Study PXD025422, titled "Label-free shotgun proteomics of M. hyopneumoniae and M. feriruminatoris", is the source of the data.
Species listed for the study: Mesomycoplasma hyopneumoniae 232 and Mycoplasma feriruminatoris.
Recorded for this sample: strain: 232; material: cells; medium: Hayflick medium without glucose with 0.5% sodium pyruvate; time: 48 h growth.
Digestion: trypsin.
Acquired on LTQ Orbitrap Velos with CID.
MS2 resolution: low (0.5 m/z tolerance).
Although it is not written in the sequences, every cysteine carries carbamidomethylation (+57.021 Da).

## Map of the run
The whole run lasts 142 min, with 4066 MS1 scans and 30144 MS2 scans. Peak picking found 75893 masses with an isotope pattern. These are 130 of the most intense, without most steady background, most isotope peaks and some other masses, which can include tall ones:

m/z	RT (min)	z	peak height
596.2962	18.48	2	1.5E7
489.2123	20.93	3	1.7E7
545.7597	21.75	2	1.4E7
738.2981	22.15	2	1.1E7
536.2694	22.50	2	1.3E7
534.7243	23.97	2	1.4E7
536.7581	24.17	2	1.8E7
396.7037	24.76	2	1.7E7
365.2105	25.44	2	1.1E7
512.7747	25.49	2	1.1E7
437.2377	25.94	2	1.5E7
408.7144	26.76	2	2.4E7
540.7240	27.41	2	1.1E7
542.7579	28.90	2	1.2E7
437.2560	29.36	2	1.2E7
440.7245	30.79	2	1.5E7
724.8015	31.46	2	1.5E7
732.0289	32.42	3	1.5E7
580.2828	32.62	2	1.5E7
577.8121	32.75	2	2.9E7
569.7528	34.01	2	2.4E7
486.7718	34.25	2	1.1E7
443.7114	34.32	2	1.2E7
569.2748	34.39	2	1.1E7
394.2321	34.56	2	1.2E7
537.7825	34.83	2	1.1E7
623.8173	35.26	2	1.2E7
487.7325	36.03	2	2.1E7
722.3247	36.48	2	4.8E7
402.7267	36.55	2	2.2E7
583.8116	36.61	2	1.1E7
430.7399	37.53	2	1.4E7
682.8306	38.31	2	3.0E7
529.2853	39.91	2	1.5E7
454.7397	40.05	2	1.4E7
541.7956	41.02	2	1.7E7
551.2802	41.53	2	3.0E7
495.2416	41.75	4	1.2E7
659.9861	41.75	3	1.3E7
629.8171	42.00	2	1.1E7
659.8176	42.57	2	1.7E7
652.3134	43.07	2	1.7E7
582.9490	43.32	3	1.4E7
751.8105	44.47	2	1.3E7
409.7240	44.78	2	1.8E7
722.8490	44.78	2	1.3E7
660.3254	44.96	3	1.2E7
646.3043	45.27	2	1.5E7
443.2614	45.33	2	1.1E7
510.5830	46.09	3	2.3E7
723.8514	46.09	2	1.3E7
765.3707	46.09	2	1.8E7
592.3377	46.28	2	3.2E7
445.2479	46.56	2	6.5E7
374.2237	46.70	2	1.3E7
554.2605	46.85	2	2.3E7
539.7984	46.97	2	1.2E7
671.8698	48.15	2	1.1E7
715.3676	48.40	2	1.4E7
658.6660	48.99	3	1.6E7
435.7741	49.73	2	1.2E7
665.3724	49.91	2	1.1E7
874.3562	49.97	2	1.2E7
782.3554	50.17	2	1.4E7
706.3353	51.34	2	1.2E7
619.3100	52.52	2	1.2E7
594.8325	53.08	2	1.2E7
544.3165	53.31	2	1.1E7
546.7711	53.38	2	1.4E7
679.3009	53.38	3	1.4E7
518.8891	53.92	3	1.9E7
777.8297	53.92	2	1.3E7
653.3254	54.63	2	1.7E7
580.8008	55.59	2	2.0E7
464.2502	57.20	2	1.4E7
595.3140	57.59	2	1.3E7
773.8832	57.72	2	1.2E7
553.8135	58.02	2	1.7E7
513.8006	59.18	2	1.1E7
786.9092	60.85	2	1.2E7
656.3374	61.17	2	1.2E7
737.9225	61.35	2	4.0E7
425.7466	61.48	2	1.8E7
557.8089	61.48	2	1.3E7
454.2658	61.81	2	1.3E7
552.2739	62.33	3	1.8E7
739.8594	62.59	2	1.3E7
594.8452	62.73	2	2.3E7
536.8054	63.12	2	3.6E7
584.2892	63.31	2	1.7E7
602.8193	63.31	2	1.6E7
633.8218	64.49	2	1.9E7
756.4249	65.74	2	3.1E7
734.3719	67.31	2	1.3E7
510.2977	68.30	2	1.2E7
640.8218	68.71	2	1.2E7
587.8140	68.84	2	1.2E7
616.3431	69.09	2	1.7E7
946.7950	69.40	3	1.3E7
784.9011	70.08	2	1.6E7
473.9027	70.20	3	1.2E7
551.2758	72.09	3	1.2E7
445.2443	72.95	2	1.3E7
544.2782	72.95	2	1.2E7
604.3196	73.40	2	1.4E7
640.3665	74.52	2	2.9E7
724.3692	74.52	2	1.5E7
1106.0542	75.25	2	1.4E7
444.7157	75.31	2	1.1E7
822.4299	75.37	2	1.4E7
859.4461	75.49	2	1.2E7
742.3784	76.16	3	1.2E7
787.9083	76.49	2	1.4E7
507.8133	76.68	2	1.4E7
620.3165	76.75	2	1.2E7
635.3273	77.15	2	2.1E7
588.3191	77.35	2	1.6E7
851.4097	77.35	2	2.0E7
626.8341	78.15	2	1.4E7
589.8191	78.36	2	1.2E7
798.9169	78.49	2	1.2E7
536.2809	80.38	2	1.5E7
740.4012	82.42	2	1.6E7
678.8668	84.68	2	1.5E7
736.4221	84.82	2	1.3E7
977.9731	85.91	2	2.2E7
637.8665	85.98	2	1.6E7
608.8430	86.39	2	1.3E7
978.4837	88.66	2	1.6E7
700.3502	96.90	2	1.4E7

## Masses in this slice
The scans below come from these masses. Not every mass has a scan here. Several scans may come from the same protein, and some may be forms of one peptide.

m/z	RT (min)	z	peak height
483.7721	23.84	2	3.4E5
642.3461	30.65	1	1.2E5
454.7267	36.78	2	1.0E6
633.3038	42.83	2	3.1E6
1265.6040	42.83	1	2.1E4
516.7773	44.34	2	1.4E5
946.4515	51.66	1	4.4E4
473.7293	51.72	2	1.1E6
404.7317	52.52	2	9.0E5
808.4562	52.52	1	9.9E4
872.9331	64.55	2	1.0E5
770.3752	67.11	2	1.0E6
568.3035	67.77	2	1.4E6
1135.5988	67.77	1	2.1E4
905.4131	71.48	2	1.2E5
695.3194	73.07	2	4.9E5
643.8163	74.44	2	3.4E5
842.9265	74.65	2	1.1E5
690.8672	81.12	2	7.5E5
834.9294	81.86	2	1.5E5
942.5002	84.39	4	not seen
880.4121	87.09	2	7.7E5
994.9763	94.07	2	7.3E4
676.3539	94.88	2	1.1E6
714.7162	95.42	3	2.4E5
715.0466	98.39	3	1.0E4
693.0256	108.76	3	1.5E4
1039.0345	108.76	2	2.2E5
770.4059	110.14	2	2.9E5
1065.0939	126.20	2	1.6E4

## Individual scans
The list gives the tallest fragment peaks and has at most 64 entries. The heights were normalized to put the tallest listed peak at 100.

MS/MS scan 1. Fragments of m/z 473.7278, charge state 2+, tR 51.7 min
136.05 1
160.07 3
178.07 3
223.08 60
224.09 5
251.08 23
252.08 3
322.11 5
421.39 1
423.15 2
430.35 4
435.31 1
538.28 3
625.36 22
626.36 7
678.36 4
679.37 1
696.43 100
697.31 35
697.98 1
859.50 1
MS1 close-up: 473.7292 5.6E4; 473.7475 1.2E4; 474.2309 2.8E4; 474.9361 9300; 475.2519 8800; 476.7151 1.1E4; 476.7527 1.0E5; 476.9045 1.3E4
Explained peaks: y3 423.15, y4 538.28, y5 625.36, y6 696.43, y7^2+ 430.35, b2 251.08, b3 322.11, y6-H2O 678.36, a2 223.08, imm Y 136.05, y5 13C 626.36, y6 13C 697.31
Likeliest peptide: SYASDYLK
ID confidence: confident
Protein: Lipoprotein (mhp377, Q600S7, Mesomycoplasma hyopneumoniae)

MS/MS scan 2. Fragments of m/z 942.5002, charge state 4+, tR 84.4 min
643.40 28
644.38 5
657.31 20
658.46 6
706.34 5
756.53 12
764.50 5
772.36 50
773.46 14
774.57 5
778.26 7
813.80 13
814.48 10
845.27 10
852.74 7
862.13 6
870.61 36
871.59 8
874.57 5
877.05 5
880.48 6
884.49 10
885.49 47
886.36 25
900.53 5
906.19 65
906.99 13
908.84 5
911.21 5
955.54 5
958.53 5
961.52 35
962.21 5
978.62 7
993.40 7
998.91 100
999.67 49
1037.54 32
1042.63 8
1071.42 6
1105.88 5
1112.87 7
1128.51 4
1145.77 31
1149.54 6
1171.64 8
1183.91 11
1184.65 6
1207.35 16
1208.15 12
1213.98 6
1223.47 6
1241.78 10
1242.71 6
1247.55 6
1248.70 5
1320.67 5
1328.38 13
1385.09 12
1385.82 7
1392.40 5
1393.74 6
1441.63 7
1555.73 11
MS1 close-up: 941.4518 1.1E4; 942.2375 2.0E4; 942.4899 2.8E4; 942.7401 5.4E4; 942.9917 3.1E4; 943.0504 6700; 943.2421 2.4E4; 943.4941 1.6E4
Explained peaks: y6 657.31, y7 772.36, y8 885.49, y18^2+ 978.62, b6 706.34, b13^2+ 764.50, b14^2+ 813.80, b15^2+ 870.61, b16^2+ 906.19, b20^2+ 1105.88, b24^2+ 1328.38, b25^2+ 1385.09, b26^3+ 961.52, b28^2+ 1555.73, b28^3+ 1037.54, b32^3+ 1183.91, b33^3+ 1207.35, b27^3+ or y9 998.91, y6 13C 658.46, y7 13C 773.46, y8 13C 886.36
Likeliest peptide: VHQILDNKPGYVYVLAPNSTSENDIILDPQVDAK via the M+1 peak
ID confidence: possible
Close rivals: VHQILDNKPGYVYVLAPN[+0.9840]STSENDIILDPQVDAK (unlikely); VHQILDNKPGYVYVLAPNSTSEN[+0.9840]DIILDPQVDAK (unlikely)
A deamidated peptide is hard to tell from a heavier isotope of the unmodified one.
Protein: Lipoprotein (mhp377, Q600S7, Mesomycoplasma hyopneumoniae)

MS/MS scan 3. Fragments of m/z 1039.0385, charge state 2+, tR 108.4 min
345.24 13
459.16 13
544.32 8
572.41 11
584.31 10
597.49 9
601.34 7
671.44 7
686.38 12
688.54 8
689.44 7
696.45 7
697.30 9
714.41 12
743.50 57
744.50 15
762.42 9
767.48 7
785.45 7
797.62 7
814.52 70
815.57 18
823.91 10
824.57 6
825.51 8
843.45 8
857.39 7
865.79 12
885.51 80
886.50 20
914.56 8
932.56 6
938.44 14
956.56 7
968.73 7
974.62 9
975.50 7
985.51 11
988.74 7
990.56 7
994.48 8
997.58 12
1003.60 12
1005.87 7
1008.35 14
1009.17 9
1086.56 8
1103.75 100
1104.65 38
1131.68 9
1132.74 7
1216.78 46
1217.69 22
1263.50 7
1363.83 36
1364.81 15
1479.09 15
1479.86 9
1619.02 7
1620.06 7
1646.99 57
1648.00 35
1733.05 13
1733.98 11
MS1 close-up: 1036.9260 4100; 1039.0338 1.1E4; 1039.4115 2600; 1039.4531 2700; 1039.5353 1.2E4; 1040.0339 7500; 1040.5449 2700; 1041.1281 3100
Explained peaks: y3 345.24, y4 459.16, y5 572.41, y7 743.50, y8 814.52, y9 885.51, y11 1103.75, y12 1216.78, y13 1363.83, y14 1479.09, y16 1646.99, y16^2+ 823.91, b7 714.41, b9 974.62, b12 1263.50, b16 1619.02, b17 1733.05, y8-NH3 797.62, y11-NH3 1086.56, y17-H2O^2+ 865.79, b7-H2O 696.45, b8-H2O 843.45, b9-H2O 956.56, y6 or a7 686.38, y7 13C 744.50, y8 13C 815.57, y9 13C 886.50, y11 13C 1104.65, y12 13C 1217.69, y13 13C 1364.81, b16 13C 1620.06, y16 13C 1648.00, b17 13C 1733.98
Likeliest peptide: LESTPADFLAFAAGNLNPTK
ID confidence: confident
Protein: Lipoprotein (mhp377, Q600S7, Mesomycoplasma hyopneumoniae)

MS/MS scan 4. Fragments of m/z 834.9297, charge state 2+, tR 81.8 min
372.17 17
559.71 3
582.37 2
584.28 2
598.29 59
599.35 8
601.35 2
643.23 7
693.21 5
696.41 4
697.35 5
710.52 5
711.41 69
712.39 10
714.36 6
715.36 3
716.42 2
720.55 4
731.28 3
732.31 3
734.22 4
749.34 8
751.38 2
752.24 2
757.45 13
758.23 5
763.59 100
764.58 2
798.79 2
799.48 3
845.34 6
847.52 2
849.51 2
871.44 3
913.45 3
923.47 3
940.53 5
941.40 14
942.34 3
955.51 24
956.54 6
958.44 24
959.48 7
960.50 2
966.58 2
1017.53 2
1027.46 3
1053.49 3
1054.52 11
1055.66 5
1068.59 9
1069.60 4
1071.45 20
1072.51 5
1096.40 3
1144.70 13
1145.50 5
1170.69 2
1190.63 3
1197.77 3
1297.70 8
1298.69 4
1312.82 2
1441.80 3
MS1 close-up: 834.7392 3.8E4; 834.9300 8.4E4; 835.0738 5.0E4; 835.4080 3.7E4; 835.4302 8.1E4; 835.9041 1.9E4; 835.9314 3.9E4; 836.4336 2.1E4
Explained peaks: y3 372.17, y5 598.29, y6 711.41, y8 955.51, y9 1068.59, y10 1197.77, y12 1441.80, b5 601.35, b6 714.36, b7 845.34, b8 958.44, b9 1071.45, b11 1297.70, b5-NH3 584.28, b6-H2O 696.41, b6-NH3 697.35, b8-H2O 940.53, b8-NH3 941.40, b9-H2O 1053.49, b9-NH3 1054.52, y6 13C 712.39, b8-NH3 13C 942.34, y8 13C 956.54, b8 13C 959.48, b9-NH3 13C 1055.66, y9 13C 1069.60, b9 13C 1072.51, b11 13C 1298.69
Likeliest peptide: LNEDELMILPEPQK
ID confidence: confident
Protein: Lipoprotein (mhp377, Q600S7, Mesomycoplasma hyopneumoniae)

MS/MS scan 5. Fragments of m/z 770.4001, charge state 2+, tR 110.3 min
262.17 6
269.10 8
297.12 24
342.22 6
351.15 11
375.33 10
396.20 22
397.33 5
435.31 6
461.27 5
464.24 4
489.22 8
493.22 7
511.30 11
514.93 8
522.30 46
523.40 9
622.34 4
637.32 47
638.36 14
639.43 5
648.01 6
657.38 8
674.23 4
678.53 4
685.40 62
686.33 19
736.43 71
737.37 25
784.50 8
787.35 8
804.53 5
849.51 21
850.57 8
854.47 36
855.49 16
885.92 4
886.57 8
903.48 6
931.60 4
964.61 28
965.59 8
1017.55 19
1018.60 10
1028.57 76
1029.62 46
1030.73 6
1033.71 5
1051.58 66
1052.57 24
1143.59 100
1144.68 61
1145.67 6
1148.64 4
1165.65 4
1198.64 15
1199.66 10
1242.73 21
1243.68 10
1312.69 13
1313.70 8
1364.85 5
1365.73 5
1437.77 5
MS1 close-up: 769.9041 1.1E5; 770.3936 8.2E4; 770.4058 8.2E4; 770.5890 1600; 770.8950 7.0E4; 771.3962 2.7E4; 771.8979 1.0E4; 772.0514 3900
Explained peaks: y2 262.17, y3 375.33, y4 522.30, y5 637.32, y6 736.43, y7 849.51, y8 964.61, y9 1051.58, y10 1198.64, y11 1312.69, b3 342.22, b4 489.22, b7 804.53, b8 903.48, b10 1165.65, b12 1365.73, y11-H2O^2+ 648.01, b6-NH3 674.23, b7-NH3 787.35, b8-NH3 886.57, b10-NH3 1148.64, a4 461.27, y4 13C 523.40, y5 13C 638.36, y6 13C 737.37, y7 13C 850.57, y8 13C 965.59, y9 13C 1052.57, y10 13C 1199.66, y11 13C 1313.70
Likeliest peptide: LNNFSDIVDFLSR
ID confidence: probable
Protein: Lipoprotein (mhp377, Q600S7, Mesomycoplasma hyopneumoniae)

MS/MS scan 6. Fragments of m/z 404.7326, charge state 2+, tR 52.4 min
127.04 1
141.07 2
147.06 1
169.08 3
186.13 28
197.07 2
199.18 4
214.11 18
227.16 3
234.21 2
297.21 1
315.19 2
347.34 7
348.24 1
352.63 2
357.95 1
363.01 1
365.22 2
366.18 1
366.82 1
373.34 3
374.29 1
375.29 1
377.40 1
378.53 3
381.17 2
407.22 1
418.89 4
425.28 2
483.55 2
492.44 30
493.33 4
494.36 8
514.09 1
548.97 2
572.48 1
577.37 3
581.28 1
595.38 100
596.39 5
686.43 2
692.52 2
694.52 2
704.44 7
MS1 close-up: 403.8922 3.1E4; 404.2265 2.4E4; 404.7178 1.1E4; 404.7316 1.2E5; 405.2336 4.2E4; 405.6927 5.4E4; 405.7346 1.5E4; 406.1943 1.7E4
Explained peaks: y4 494.36, y5 595.38, b2 214.11, y5-H2O 577.37, a2 186.13, y5 13C 596.39
Likeliest peptide: NVTLFSK
ID confidence: confident
Protein: Lipoprotein (mhp377, Q600S7, Mesomycoplasma hyopneumoniae)

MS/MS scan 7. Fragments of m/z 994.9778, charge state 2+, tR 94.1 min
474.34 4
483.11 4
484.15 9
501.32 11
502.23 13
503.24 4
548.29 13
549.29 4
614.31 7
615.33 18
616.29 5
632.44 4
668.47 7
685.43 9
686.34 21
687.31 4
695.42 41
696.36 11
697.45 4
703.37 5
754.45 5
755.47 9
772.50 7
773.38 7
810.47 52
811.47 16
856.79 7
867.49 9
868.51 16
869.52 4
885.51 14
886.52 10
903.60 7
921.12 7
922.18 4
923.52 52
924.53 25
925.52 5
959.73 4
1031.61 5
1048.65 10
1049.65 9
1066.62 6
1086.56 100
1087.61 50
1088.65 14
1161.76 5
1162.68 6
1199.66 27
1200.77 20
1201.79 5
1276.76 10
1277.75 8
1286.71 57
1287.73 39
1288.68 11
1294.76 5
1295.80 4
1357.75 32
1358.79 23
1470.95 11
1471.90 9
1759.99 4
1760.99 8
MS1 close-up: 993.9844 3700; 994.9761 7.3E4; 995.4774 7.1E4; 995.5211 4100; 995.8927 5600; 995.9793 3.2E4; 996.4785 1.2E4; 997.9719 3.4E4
Explained peaks: y5 548.29, y6 695.42, y7 810.47, y8 923.52, y9 1086.56, y10 1199.66, y11 1286.71, y12 1357.75, y13 1470.95, y16 1759.99, b6 632.44, b7 703.37, b9 903.60, b10 1066.62, b12 1294.76, y4-NH3 474.34, b5-H2O 501.32, b5-NH3 502.23, b6-H2O 614.31, b6-NH3 615.33, b7-H2O 685.43, b7-NH3 686.34, b8-H2O 772.50, b8-NH3 773.38, b9-H2O 885.51, b10-H2O 1048.65, b11-H2O 1161.76, b11-NH3 1162.68, b12-H2O 1276.76, b5-NH3 13C 503.24, y5 13C 549.29, b6-NH3 13C 616.29, b7-NH3 13C 687.31, y6 13C 696.36, y7 13C 811.47, y8 13C 924.53, y9 13C 1087.61, y10 13C 1200.77, b12-H2O 13C 1277.75, y11 13C 1287.73, b12 13C 1295.80, y12 13C 1358.79, y13 13C 1471.90
Likeliest peptide: QTSSDLASLYLDFGQESK
ID confidence: confident
Protein: Lipoprotein (mhp377, Q600S7, Mesomycoplasma hyopneumoniae)

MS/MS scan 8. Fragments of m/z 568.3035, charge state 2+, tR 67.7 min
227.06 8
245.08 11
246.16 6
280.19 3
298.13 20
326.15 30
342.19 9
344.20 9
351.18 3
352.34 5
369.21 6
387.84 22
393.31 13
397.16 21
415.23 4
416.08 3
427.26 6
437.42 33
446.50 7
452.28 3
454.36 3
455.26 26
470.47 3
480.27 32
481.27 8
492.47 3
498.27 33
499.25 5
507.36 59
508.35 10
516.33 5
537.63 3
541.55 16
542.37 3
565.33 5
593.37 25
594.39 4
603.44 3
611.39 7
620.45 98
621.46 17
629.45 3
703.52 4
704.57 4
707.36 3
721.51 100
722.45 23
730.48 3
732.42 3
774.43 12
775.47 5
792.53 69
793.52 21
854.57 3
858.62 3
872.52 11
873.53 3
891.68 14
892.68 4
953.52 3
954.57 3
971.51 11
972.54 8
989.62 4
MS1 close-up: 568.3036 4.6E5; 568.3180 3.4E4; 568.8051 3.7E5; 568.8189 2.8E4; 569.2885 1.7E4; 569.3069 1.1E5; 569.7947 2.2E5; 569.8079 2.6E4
Explained peaks: y3 393.31, y4 507.36, y5 620.45, y6 721.51, y7 792.53, y8 891.68, b2 245.08, b3 344.20, b4 415.23, b5 516.33, b6 629.45, y5-NH3 603.44, y6-H2O 703.52, y7-H2O 774.43, y7-H2O^2+ 387.84, y8-H2O^2+ 437.42, b2-H2O 227.06, b3-H2O 326.15, b4-H2O 397.16, b5-H2O 498.27, b6-H2O 611.39, b8-H2O 872.52, b9-H2O 971.51, b5-H2O 13C 499.25, y4 13C 508.35, y5 13C 621.46, y6 13C 722.45, y7 13C 793.52, y8 13C 892.68
Likeliest peptide: EDVATLNFVK
ID confidence: confident
Protein: Lipoprotein (mhp377, Q600S7, Mesomycoplasma hyopneumoniae)

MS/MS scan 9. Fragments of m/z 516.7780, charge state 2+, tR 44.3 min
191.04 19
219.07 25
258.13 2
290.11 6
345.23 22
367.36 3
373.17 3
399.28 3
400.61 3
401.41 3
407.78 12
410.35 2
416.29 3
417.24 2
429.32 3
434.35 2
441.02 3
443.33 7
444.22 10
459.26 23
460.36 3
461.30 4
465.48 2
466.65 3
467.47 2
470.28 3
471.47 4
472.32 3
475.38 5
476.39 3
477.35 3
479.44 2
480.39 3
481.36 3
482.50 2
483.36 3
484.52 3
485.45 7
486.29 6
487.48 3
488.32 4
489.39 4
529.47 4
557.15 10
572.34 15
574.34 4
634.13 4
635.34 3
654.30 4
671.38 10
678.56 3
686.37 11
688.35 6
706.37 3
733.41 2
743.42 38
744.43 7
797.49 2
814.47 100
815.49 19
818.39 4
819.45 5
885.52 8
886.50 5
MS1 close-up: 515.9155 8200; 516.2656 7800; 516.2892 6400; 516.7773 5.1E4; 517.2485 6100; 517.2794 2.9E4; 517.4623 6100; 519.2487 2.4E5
Against scan 3, the neutral mass is about 1044.52 Da lighter. Recurring here: that scan's y3, y4, y5, y7, y8 and y9. Shifted by that mass: that scan's b12 to 219.07 (b2 here), b16 to 574.34 (b6 here), b17 to 688.35 (b7 here).
Explained peaks: y3 345.23, y4 459.26, y5 572.34, y6 686.37, y7 743.42, y8 814.47, y8^2+ 407.78, y9 885.52, b2 219.07, b3 290.11, b5 461.30, b6 574.34, b7 688.35, b9 886.50, b5-NH3 444.22, b7-NH3 671.38, a2 191.04, y4 13C 460.36, y7 13C 744.43, y8 13C 815.49
Likeliest peptide: FAAGNLNPTK
ID confidence: confident
Protein: Lipoprotein (mhp377, Q600S7, Mesomycoplasma hyopneumoniae)

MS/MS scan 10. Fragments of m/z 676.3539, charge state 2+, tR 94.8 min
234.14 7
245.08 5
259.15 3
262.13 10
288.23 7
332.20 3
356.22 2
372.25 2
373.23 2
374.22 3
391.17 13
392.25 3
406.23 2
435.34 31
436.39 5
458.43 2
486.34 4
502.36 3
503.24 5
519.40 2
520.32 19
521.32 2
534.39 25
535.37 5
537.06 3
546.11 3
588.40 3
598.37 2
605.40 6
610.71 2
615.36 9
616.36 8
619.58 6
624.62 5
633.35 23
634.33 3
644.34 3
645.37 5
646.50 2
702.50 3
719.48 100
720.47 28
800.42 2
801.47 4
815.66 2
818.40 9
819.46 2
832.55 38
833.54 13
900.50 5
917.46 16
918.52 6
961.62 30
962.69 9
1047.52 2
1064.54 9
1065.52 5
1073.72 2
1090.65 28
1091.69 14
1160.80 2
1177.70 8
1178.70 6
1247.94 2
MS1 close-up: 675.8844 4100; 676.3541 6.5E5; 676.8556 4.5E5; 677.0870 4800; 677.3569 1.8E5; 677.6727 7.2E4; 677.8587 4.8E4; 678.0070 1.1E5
Explained peaks: y2 288.23, y3 435.34, y4 534.39, y6 719.48, y7 832.55, y8 961.62, y9 1090.65, y10^2+ 619.58, b2 262.13, b3 391.17, b4 520.32, b5 633.35, b7 818.40, b8 917.46, b9 1064.54, b10 1177.70, y5-NH3 645.37, y6-NH3 702.50, b2-NH3 245.08, b3-NH3 374.22, b4-H2O 502.36, b4-NH3 503.24, b5-H2O 615.36, b7-H2O 800.42, b7-NH3 801.47, b8-NH3 900.50, b9-NH3 1047.52, a2 234.14, a5 605.40, b3 13C 392.25, y3 13C 436.39, b4 13C 521.32, y4 13C 535.37, b5 13C 634.33, y5-NH3 13C 646.50, y6 13C 720.47, b7 13C 819.46, y7 13C 833.54, b8 13C 918.52, y8 13C 962.69, b9 13C 1065.52, y9 13C 1091.69, b10 13C 1178.70
Likeliest peptide: NFEELGQVFLR
ID confidence: confident
Protein: Lipoprotein (mhp377, Q600S7, Mesomycoplasma hyopneumoniae)

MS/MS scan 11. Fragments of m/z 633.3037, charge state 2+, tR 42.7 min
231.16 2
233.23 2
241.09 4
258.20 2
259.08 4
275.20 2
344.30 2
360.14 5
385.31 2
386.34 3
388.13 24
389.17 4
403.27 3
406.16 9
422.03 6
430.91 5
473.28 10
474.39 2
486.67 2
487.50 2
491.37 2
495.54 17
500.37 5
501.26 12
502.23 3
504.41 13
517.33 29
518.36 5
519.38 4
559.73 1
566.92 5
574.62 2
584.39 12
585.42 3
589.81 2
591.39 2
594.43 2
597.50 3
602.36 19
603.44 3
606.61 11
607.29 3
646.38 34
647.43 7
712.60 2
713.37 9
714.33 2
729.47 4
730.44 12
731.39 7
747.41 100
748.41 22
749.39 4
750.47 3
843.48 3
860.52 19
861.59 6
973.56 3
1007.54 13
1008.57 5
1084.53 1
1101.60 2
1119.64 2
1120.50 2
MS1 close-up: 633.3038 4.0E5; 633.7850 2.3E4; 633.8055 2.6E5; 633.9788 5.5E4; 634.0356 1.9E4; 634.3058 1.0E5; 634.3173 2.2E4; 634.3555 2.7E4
Explained peaks: y2 275.20, y3 403.27, y4 517.33, y5 646.38, y6 747.41, y7 860.52, y7^2+ 430.91, y8 1007.54, y8^2+ 504.41, b2 259.08, b3 406.16, b6 749.39, y3-NH3 386.34, y4-NH3 500.37, y6-H2O 729.47, y6-NH3 730.44, y7-NH3 843.48, y8-H2O^2+ 495.54, b2-H2O 241.09, b3-H2O 388.13, b4-H2O 501.26, b5-H2O 602.36, b8-H2O 973.56, b9-H2O 1101.60, a2 231.16, y4 13C 518.36, b5-H2O 13C 603.44, y5 13C 647.43, y6 13C 748.41, y7 13C 861.59, y8 13C 1008.57
Likeliest peptide: EEFLTENQQK
ID confidence: confident
Protein: Lipoprotein (mhp377, Q600S7, Mesomycoplasma hyopneumoniae)

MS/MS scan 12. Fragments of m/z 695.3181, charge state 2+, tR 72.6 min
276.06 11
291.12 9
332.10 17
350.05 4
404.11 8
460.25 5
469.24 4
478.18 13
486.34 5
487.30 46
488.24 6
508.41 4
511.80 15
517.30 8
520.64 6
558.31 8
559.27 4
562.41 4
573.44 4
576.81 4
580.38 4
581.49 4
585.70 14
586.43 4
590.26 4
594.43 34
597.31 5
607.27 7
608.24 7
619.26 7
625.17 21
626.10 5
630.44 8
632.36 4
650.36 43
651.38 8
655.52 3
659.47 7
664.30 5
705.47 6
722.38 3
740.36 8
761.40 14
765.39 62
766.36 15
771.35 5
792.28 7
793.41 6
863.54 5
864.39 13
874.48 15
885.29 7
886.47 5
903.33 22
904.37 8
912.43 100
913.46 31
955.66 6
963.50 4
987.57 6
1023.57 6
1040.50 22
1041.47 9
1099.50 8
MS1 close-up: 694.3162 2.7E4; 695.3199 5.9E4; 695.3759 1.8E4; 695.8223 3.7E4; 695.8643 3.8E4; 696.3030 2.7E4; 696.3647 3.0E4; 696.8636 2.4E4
Explained peaks: y3 291.12, y5 487.30, y6 650.36, y7 765.39, y8 912.43, y9 1040.50, y10^2+ 594.43, b3 350.05, b4 478.18, b5 625.17, b6 740.36, b7 903.33, b9 1099.50, y5-H2O 469.24, y6-H2O 632.36, y9-H2O^2+ 511.80, b3-H2O 332.10, b4-H2O 460.25, b5-H2O 607.27, b7-H2O 885.29, a5 597.31, y5 13C 488.24, b5 13C 626.10, y6 13C 651.38, y7 13C 766.36, b7 13C 904.37, y8 13C 913.46, y9 13C 1041.47
Likeliest peptide: DSFQFDYPVGSK
ID confidence: confident
Protein: Lipoprotein (mhp377, Q600S7, Mesomycoplasma hyopneumoniae)

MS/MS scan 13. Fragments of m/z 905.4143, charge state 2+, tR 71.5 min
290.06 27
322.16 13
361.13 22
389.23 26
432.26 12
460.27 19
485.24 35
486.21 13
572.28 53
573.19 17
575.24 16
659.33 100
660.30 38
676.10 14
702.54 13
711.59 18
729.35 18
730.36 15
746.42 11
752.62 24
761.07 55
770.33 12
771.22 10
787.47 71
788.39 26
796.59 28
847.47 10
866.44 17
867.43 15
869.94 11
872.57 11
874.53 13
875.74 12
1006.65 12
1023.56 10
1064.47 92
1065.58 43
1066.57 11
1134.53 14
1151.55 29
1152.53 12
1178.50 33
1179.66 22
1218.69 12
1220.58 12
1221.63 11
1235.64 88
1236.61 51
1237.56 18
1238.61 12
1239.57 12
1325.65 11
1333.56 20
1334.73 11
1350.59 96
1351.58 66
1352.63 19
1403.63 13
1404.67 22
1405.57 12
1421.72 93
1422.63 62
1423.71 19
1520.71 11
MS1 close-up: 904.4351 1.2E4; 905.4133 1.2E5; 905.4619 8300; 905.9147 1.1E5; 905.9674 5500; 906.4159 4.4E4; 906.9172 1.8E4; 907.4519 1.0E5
Explained peaks: y2 322.16, y3 485.24, y4 572.28, y5 659.33, y6 787.47, y8 1064.47, y9 1178.50, y10 1235.64, y11 1350.59, y12 1421.72, y12^2+ 711.59, y13 1520.71, y13^2+ 761.07, y14^2+ 796.59, y15^2+ 869.94, b3 290.06, b4 389.23, b5 460.27, b6 575.24, b8 746.42, b10 1023.56, b11 1151.55, b13 1325.65, y6-NH3 770.33, y11-NH3 1333.56, y12-H2O 1403.63, b8-NH3 729.35, b11-NH3 1134.53, b12-H2O 1220.58, a4 361.13, a5 432.26, y3 13C 486.21, y4 13C 573.19, y5 13C 660.30, y6 13C 788.39, y8 13C 1065.58, b11 13C 1152.53, y9 13C 1179.66, b12-H2O 13C 1221.63, y10 13C 1236.61, y11-NH3 13C 1334.73, y11 13C 1351.58, y12 13C 1422.63
Likeliest peptide: AFAVADGNYNQSSYFR
ID confidence: confident
Protein: Lipoprotein (mhp377, Q600S7, Mesomycoplasma hyopneumoniae)

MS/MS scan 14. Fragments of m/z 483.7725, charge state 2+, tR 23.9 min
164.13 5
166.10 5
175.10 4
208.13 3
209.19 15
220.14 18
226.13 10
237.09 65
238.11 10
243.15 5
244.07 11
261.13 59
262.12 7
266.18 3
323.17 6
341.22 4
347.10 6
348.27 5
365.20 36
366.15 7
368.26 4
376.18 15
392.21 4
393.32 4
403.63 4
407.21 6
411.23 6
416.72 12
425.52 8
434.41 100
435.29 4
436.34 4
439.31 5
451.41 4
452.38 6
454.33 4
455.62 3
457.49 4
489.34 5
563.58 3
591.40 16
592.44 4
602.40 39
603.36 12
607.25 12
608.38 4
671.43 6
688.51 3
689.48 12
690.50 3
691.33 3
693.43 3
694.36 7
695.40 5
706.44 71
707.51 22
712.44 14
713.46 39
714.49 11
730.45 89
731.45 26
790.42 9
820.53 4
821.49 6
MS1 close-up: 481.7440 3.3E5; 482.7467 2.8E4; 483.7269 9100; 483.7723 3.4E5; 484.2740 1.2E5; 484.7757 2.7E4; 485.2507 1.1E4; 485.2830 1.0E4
Explained peaks: y2 261.13, y3 376.18, y4 489.34, y5 602.40, y6 730.45, y7^2+ 434.41, b2 237.09, b3 365.20, b5 591.40, b6 706.44, b7 820.53, y2-H2O 243.15, y2-NH3 244.07, y6-H2O 712.44, b2-NH3 220.14, a2 209.19, b3 13C 366.15, b5 13C 592.44, y5 13C 603.36, b6 13C 707.51, y6 13C 731.45
Likeliest peptide: VHQILDNK
ID confidence: confident
Protein: Lipoprotein (mhp377, Q600S7, Mesomycoplasma hyopneumoniae)

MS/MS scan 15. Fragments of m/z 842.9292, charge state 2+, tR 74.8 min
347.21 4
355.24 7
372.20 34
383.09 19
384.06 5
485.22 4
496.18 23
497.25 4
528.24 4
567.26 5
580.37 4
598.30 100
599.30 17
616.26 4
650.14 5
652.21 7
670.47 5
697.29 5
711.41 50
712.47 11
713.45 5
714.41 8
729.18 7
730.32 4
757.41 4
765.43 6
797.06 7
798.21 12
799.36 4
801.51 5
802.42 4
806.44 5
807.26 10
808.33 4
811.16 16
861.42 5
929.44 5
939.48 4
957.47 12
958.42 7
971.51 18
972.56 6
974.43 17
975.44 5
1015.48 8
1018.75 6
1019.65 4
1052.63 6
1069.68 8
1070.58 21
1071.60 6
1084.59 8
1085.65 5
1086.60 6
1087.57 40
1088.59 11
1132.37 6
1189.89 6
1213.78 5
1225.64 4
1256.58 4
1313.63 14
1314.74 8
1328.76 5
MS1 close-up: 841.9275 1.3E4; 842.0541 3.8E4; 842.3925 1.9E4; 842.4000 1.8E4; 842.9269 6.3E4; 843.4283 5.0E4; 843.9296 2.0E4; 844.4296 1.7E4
Compared with scan 4, this peptide measures about 16.00 Da heavier. Shared peaks include that scan's b6, y3, y5 and y6. Moved by the same mass: scan 4's b7 to 861.42, b8 to 974.43, b9 to 1087.57, b11 to 1313.63, y8 to 971.51.
Explained peaks: y3 372.20, y5 598.30, y6 711.41, y8 971.51, y9 1084.59, y10 1213.78, y11 1328.76, b6 714.41, b7 861.42, b8 974.43, b9 1087.57, b11 1313.63, y3-NH3 355.24, y5-H2O 580.37, y7-H2O 806.44, b6-NH3 697.29, b8-NH3 957.47, b9-NH3 1070.58, y5 13C 599.30, y6 13C 712.47, b8-NH3 13C 958.42, y8 13C 972.56, b8 13C 975.44, b9-NH3 13C 1071.60, y9 13C 1085.65, b9 13C 1088.59, b11 13C 1314.74
Likeliest peptide: LNEDELM[+15.9949]ILPEPQK
ID confidence: confident
Protein: Lipoprotein (mhp377, Q600S7, Mesomycoplasma hyopneumoniae)

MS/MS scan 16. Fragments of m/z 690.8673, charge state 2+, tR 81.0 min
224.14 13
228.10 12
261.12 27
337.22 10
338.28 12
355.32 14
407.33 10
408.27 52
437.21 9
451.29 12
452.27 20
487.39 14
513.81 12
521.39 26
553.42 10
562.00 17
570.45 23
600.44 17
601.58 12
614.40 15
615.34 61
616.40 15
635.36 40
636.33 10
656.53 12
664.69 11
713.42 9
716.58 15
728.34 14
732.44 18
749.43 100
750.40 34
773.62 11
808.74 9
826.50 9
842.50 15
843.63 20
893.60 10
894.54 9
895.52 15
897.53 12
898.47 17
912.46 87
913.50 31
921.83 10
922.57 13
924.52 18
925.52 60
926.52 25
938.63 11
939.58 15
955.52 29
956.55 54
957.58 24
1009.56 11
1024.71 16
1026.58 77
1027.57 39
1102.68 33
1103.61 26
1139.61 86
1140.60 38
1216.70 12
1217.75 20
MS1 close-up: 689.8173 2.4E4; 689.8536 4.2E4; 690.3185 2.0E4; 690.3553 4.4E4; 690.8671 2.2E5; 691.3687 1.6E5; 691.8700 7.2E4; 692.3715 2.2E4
Explained peaks: y2 261.12, y3 408.27, y4 521.39, y5 635.36, y6 749.43, y7 912.46, y8 1026.58, y8^2+ 513.81, y9 1139.61, y9^2+ 570.45, b3 355.32, y6-NH3 732.44, b2-H2O 224.14, b3-H2O 337.22, b3-NH3 338.28, b4-H2O 451.29, b4-NH3 452.27, b5-H2O 614.40, b5-NH3 615.34, b6-H2O 728.34, b7-H2O 842.50, b8-H2O 955.52, b8-NH3 956.55, b9-H2O 1102.68, b10-H2O 1216.70, b5-NH3 13C 616.40, y5 13C 636.33, y6 13C 750.40, y7 13C 913.50, b8-NH3 13C 957.58, y8 13C 1027.57, y9 13C 1140.60
Likeliest peptide: QLLNYNNLFNK
ID confidence: confident
Protein: Lipoprotein (mhp377, Q600S7, Mesomycoplasma hyopneumoniae)

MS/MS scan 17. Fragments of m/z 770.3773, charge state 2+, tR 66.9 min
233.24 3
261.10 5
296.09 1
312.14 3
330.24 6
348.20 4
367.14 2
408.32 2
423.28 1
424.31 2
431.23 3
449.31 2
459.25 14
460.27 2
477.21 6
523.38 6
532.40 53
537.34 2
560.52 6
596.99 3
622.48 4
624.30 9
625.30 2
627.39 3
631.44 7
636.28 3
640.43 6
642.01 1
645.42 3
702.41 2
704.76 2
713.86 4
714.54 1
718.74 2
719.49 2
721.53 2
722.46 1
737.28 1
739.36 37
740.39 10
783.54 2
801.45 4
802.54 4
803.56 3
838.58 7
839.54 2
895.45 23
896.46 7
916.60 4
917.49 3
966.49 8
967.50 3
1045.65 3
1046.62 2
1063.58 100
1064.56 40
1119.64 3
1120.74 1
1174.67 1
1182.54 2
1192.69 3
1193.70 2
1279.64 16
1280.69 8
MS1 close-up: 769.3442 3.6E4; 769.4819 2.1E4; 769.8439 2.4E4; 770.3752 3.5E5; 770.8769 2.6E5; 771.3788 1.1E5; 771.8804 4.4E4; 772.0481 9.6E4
Explained peaks: y3 423.28, y4 537.34, y5 624.30, y6 739.36, y8 895.45, y9 966.49, y10 1063.58, y10^2+ 532.40, y11 1192.69, y11^2+ 596.99, y12 1279.64, y12^2+ 640.43, y13^2+ 713.86, b2 261.10, b3 348.20, b4 477.21, b6 645.42, b7 702.41, b8 801.45, b9 916.60, b3-H2O 330.24, b4-H2O 459.25, b6-H2O 627.39, b8-H2O 783.54, a2 233.24, y5 13C 625.30, y6 13C 740.39, y8 13C 896.46, y9 13C 967.50, y10 13C 1064.56, y11 13C 1193.70, y12 13C 1280.69
Likeliest peptide: LFSEPAGVDSNTFR
ID confidence: confident
Protein: Lipoprotein (mhp377, Q600S7, Mesomycoplasma hyopneumoniae)

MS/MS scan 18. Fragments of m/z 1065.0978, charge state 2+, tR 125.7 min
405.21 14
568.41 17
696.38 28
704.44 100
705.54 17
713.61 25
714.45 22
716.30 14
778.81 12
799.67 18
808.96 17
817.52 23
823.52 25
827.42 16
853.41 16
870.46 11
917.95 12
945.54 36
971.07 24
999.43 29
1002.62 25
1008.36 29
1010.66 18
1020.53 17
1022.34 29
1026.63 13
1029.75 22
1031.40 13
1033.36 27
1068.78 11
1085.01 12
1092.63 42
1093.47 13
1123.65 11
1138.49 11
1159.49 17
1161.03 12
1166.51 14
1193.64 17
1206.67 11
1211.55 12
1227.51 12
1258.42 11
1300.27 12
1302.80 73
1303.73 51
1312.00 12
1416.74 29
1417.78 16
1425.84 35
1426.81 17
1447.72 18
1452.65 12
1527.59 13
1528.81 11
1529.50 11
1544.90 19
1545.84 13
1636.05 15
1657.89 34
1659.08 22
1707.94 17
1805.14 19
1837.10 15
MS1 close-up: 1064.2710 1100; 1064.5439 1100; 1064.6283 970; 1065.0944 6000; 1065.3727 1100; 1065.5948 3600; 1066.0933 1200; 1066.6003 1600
Explained peaks: y6 704.44, y7 817.52, y8 945.54, y9 1092.63, y11 1302.80, y12 1416.74, y13 1544.90, y14 1657.89, y15 1805.14, y17^2+ 1008.36, b7 827.42, b12 1425.84, b14 1636.05, y3-H2O 405.21, b5-NH3 568.41, b6-NH3 696.38, b9-NH3 1020.53, y6 13C 705.54, y9 13C 1093.47, y11 13C 1303.73, y12 13C 1417.78, b12 13C 1426.81, y13 13C 1545.84, y14 13C 1659.08
Likeliest peptide: NPLFLQNPIFQIPLAEFK
ID confidence: confident
Protein: Lipoprotein (mhp377, Q600S7, Mesomycoplasma hyopneumoniae)

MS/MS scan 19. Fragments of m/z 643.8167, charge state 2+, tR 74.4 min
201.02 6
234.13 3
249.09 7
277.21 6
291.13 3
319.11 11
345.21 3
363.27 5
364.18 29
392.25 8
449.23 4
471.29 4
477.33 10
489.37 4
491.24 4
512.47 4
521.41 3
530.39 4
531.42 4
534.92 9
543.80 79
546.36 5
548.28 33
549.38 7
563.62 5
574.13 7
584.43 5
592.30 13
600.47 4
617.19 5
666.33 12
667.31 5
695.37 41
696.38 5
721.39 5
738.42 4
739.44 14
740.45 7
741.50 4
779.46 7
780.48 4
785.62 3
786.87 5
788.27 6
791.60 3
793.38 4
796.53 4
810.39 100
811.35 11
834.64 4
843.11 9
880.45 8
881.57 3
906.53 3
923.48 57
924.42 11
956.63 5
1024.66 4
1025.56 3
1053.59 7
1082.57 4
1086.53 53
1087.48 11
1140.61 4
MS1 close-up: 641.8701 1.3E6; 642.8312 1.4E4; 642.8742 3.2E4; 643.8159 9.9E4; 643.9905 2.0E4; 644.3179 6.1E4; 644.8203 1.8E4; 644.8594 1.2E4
Compared with scan 7, this peptide measures about 702.32 Da lighter. Recurring here: that scan's y5, y6, y7, y8 and y9. Shifted by that mass: scan 7's b10 to 364.18 (b3 here), b12 to 592.30 (b5 here).
Explained peaks: y2 234.13, y3 363.27, y4 491.24, y5 548.28, y6 695.37, y7 810.39, y8 923.48, y9 1086.53, y9^2+ 543.80, y10^2+ 600.47, b3 364.18, b4 477.33, b5 592.30, b6 739.44, b7 796.53, b9 1053.59, b10 1140.61, y3-H2O 345.21, y7-NH3 793.38, y9-H2O^2+ 534.92, b6-H2O 721.39, a4 449.23, y5 13C 549.38, y6 13C 696.38, b6 13C 740.45, y7 13C 811.35, y9 13C 1087.48
Likeliest peptide: SLYLDFGQESK
ID confidence: confident
Protein: Lipoprotein (mhp377, Q600S7, Mesomycoplasma hyopneumoniae)

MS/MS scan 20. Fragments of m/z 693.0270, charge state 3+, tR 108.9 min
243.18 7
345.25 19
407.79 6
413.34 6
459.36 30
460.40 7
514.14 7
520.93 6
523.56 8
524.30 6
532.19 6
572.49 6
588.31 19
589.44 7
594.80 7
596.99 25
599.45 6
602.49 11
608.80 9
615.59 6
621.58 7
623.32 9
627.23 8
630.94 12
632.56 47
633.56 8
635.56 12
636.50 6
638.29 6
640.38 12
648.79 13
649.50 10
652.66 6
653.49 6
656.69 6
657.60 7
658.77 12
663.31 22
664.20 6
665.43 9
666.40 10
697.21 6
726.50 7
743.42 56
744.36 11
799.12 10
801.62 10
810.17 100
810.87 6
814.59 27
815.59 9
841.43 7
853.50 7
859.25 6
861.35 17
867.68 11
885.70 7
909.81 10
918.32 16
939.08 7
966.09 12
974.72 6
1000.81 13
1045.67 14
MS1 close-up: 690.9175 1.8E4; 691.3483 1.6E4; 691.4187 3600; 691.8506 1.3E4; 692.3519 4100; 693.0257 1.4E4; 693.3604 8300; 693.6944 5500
The same neutral mass as scan 3, at another charge and at about the same time. The peaks in common include that scan's b9, y3, y4, y5, y7, y8 and y9.
Explained peaks: y3 345.25, y4 459.36, y5 572.49, y7 743.42, y8 814.59, y8^2+ 407.79, y9 885.70, y12^2+ 608.80, y18^2+ 918.32, b2 243.18, b6 599.45, b8 861.35, b9 974.72, b10 1045.67, b10^2+ 523.56, b11^2+ 596.99, b12^2+ 632.56, b16^2+ 810.17, b19^2+ 966.09, y7-NH3 726.50, b4-H2O 413.34, y4 13C 460.40, y7 13C 744.36, y8 13C 815.59
Likeliest peptide: LESTPADFLAFAAGNLNPTK
ID confidence: confident
Protein: Lipoprotein (mhp377, Q600S7, Mesomycoplasma hyopneumoniae)

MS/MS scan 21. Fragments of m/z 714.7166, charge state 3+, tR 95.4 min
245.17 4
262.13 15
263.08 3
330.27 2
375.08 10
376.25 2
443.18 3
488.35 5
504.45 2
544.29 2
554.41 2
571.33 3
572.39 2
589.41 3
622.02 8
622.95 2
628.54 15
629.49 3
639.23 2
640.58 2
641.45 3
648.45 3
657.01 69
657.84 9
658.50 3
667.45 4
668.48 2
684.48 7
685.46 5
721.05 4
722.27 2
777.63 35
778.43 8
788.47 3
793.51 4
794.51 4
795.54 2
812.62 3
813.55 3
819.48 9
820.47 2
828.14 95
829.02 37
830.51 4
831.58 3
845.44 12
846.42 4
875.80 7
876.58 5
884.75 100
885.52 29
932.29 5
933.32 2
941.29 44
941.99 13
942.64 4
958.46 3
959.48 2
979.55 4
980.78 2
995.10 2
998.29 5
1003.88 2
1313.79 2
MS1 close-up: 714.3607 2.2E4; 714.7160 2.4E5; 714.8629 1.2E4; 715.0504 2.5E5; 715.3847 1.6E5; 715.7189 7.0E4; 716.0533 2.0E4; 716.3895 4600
Explained peaks: y4 504.45, y5 641.45, y6 788.47, y7 845.44, y8 958.46, y11^2+ 628.54, y12^2+ 657.01, y13^2+ 721.05, y14^2+ 777.63, y15^2+ 828.14, y16^2+ 884.75, y17^2+ 941.29, b2 262.13, b3 375.08, b4 488.35, b5 589.41, b7 830.51, b6-H2O 684.48, b7-NH3 813.55, b3 13C 376.25, y7 13C 846.42, y8 13C 959.48
Likeliest peptide: FNILTLQGPSLIGFHNNEK
ID confidence: confident
Protein: Lipoprotein (mhp377, Q600S7, Mesomycoplasma hyopneumoniae)

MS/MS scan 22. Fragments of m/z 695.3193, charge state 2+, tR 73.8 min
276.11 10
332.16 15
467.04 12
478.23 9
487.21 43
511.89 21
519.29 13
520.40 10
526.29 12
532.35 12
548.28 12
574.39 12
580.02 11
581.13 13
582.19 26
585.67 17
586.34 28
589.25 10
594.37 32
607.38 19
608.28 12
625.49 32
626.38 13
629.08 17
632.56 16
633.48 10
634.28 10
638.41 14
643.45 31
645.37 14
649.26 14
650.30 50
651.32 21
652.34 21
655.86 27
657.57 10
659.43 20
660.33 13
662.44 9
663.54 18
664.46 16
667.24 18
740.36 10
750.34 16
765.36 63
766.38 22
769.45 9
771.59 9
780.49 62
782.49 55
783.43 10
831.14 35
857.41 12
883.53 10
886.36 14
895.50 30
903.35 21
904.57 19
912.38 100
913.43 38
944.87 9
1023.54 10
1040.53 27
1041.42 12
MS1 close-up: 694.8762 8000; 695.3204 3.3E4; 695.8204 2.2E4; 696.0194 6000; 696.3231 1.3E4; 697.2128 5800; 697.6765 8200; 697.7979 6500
The same precursor as scan 12. Shared peaks include scan 12's b6, b7, y5, y6, y7, y8, y9 and y10^2+.
Explained peaks: y5 487.21, y6 650.30, y7 765.36, y8 912.38, y9 1040.53, y10^2+ 594.37, b4 478.23, b6 740.36, b7 903.35, b3-H2O 332.16, y6 13C 651.32, y7 13C 766.38, y8 13C 913.43, y9 13C 1041.42
Likeliest peptide: DSFQFDYPVGSK
ID confidence: confident
Protein: Lipoprotein (mhp377, Q600S7, Mesomycoplasma hyopneumoniae)

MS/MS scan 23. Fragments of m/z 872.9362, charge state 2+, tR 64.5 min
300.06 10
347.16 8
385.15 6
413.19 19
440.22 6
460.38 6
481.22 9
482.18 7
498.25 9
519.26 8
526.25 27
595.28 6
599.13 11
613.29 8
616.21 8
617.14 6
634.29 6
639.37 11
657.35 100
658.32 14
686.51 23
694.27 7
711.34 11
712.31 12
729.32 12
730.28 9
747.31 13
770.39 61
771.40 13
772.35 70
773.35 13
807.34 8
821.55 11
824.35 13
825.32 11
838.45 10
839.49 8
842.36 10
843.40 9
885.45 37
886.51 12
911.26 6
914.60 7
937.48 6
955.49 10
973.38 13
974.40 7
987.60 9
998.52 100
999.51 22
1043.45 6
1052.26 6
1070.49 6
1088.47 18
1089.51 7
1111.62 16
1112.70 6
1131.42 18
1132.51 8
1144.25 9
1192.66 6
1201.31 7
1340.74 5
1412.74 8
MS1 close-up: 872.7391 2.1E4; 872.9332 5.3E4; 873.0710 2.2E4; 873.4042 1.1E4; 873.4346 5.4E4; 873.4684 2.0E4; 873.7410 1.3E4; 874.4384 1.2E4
Explained peaks: y6 657.35, y7 772.35, y8 885.45, y9 998.52, y10 1111.62, y12 1340.74, b5 519.26, b6 634.29, b7 747.31, b9 973.38, b10 1088.47, b13 1412.74, y6-H2O 639.37, b6-H2O 616.21, b7-H2O 729.32, b8-H2O 842.36, b9-H2O 955.49, b10-H2O 1070.49, y6 13C 658.32, y7 13C 773.35, y8 13C 886.51, b9 13C 974.40, y9 13C 999.51, b10 13C 1089.51, y10 13C 1112.70
Likeliest peptide: STSENDIILDPQVDAK
ID confidence: confident
Protein: Lipoprotein (mhp377, Q600S7, Mesomycoplasma hyopneumoniae)

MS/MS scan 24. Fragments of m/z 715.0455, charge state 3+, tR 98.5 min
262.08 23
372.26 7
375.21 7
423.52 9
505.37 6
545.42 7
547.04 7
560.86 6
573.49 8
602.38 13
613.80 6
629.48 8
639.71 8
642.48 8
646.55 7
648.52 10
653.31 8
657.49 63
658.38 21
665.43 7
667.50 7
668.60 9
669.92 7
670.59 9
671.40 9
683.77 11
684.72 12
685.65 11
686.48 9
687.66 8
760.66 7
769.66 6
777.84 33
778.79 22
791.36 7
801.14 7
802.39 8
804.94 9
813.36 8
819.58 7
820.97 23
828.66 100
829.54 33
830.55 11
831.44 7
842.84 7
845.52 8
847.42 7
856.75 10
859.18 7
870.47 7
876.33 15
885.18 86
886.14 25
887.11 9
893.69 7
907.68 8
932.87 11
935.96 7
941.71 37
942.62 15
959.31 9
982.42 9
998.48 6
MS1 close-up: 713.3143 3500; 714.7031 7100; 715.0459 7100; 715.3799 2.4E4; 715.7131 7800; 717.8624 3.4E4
Relative to scan 21, the neutral mass is about 0.99 Da heavier. Shared peaks include that scan's b2, b3, y12^2+, y14^2+, y16^2+ and y17^2+.
Explained peaks: y4 505.37, y5 642.48, y8 959.31, y12^2+ 657.49, y14^2+ 777.84, y15^2+ 828.66, y16^2+ 885.18, y17^2+ 941.71, y18^2+ 998.48, b2 262.08, b3 375.21, b7-NH3 813.36, b8-NH3 870.47
Likeliest peptide: FNILTLQGPSLIGFHN[+0.9840]NEK
ID confidence: possible
Close rivals: FNILTLQGPSLIGFHNN[+0.9840]EK (possible)
The peaks do not settle the modification site.
Protein: Lipoprotein (mhp377, Q600S7, Mesomycoplasma hyopneumoniae)

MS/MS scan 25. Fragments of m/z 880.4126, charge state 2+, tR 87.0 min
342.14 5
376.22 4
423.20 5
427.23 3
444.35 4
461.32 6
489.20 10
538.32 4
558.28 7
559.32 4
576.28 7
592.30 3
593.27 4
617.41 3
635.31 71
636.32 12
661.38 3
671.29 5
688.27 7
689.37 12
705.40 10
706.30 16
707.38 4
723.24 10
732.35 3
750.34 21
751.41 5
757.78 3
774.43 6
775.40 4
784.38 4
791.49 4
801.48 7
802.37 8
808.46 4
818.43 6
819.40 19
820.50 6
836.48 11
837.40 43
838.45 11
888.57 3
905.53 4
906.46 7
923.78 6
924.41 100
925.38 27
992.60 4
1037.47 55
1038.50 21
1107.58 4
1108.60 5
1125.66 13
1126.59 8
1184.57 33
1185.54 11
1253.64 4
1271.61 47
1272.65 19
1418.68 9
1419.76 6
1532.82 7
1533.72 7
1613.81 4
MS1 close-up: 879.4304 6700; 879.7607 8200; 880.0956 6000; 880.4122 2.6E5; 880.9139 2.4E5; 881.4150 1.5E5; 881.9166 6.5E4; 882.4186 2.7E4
Explained peaks: y3 423.20, y4 538.32, y5 635.31, y6 750.34, y7 837.40, y8 924.41, y9 1037.47, y10 1184.57, y11 1271.61, y12 1418.68, y13 1532.82, b3 342.14, b4 489.20, b5 576.28, b6 723.24, b7 836.48, b10 1125.66, b14 1613.81, y6-H2O 732.35, y11-H2O 1253.64, b5-H2O 558.28, b6-H2O 705.40, b6-NH3 706.30, b7-H2O 818.43, b8-H2O 905.53, b9-H2O 992.60, b10-H2O 1107.58, b10-NH3 1108.60, a4 461.32, a7 808.46, b7-NH3 or y7-H2O 819.40, b6-NH3 13C 707.38, y6 13C 751.41, y7 13C 838.45, y8 13C 925.38, y9 13C 1038.50, b10 13C 1126.59, y10 13C 1185.54, y11 13C 1272.65, y12 13C 1419.76, y13 13C 1533.72
Likeliest peptide: INNFSFLSSDPDFEK
ID confidence: confident
Protein: Lipoprotein (mhp377, Q600S7, Mesomycoplasma hyopneumoniae)

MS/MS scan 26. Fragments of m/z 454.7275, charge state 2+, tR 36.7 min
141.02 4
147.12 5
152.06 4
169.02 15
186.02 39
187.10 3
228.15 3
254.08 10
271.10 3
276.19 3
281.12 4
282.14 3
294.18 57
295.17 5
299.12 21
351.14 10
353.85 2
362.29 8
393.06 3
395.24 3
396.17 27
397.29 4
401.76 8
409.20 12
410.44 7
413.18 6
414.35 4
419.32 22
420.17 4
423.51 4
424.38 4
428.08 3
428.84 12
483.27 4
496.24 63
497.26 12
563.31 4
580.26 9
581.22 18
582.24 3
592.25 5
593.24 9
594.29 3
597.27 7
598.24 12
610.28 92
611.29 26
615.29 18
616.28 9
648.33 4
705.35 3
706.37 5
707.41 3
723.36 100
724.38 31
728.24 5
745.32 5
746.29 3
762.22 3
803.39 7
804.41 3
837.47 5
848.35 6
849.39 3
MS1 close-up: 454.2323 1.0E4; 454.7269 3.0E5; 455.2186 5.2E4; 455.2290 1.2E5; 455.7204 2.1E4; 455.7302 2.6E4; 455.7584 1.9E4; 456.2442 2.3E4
Explained peaks: y1 147.12, y2 294.18, y3 409.20, y4 496.24, y5 610.28, y6 723.36, y6^2+ 362.29, y7 837.47, y7^2+ 419.32, b2 186.02, b3 299.12, b4 413.18, b6 615.29, y2-H2O 276.19, y5-H2O 592.25, y5-NH3 593.24, y6-H2O 705.35, y6-NH3 706.37, b2-NH3 169.02, b3-H2O 281.12, b4-H2O 395.24, b4-NH3 396.17, b5-NH3 483.27, b6-H2O 597.27, b6-NH3 598.24, b7-NH3 745.32, a3 271.10, b4-NH3 13C 397.29, y4 13C 497.26, y5-NH3 13C 594.29, y5 13C 611.29, b6 13C 616.28, y6-NH3 13C 707.41, y6 13C 724.38, b7-NH3 13C 746.29
Likeliest peptide: ANLNSDFK
ID confidence: confident
Protein: Lipoprotein (mhp377, Q600S7, Mesomycoplasma hyopneumoniae)

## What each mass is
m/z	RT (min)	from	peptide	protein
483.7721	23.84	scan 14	VHQILDNK	mhp377
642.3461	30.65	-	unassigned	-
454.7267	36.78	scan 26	ANLNSDFK	mhp377
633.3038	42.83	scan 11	EEFLTENQQK	mhp377
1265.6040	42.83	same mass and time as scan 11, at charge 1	EEFLTENQQK	mhp377
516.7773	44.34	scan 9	FAAGNLNPTK	mhp377
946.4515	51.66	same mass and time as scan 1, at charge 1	SYASDYLK	mhp377
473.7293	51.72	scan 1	SYASDYLK	mhp377
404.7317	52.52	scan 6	NVTLFSK	mhp377
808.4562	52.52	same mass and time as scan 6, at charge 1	NVTLFSK	mhp377
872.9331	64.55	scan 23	STSENDIILDPQVDAK	mhp377
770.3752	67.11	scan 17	LFSEPAGVDSNTFR	mhp377
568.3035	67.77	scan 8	EDVATLNFVK	mhp377
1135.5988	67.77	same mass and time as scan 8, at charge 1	EDVATLNFVK	mhp377
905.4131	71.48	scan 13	AFAVADGNYNQSSYFR	mhp377
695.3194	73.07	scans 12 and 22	DSFQFDYPVGSK	mhp377
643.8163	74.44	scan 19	SLYLDFGQESK	mhp377
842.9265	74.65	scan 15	LNEDELM[+15.9949]ILPEPQK	mhp377
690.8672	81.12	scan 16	QLLNYNNLFNK	mhp377
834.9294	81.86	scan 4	LNEDELMILPEPQK	mhp377
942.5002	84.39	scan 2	VHQILDNKPGYVYVLAPNSTSENDIILDPQVDAK via the M+1 peak (uncertain)	mhp377
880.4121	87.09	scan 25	INNFSFLSSDPDFEK	mhp377
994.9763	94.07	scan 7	QTSSDLASLYLDFGQESK	mhp377
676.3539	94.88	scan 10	NFEELGQVFLR	mhp377
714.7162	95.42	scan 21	FNILTLQGPSLIGFHNNEK	mhp377
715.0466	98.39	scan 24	FNILTLQGPSLIGFHN[+0.9840]NEK (site uncertain)	mhp377
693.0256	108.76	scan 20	LESTPADFLAFAAGNLNPTK	mhp377
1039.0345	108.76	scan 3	LESTPADFLAFAAGNLNPTK	mhp377
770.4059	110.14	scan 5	LNNFSDIVDFLSR	mhp377
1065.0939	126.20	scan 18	NPLFLQNPIFQIPLAEFK	mhp377

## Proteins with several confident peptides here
- Scans 1, 2, 3, 4, 5, 6, 7, 8, 9, 10, 11, 12, 13, 14, 15, 16, 17, 18, 19, 20, 21, 22, 23, 24, 25 and 26: 22 peptides of Lipoprotein (mhp377, Q600S7, Mesomycoplasma hyopneumoniae). These scans cover residues 266-278, 312-327, 332-342, 372-379, 396-406, 410-421, 441-474, 489-503, 510-527, 536-542, 547-560, 567-595, 602-639, 641-658 and 669-682 of its 737 residues.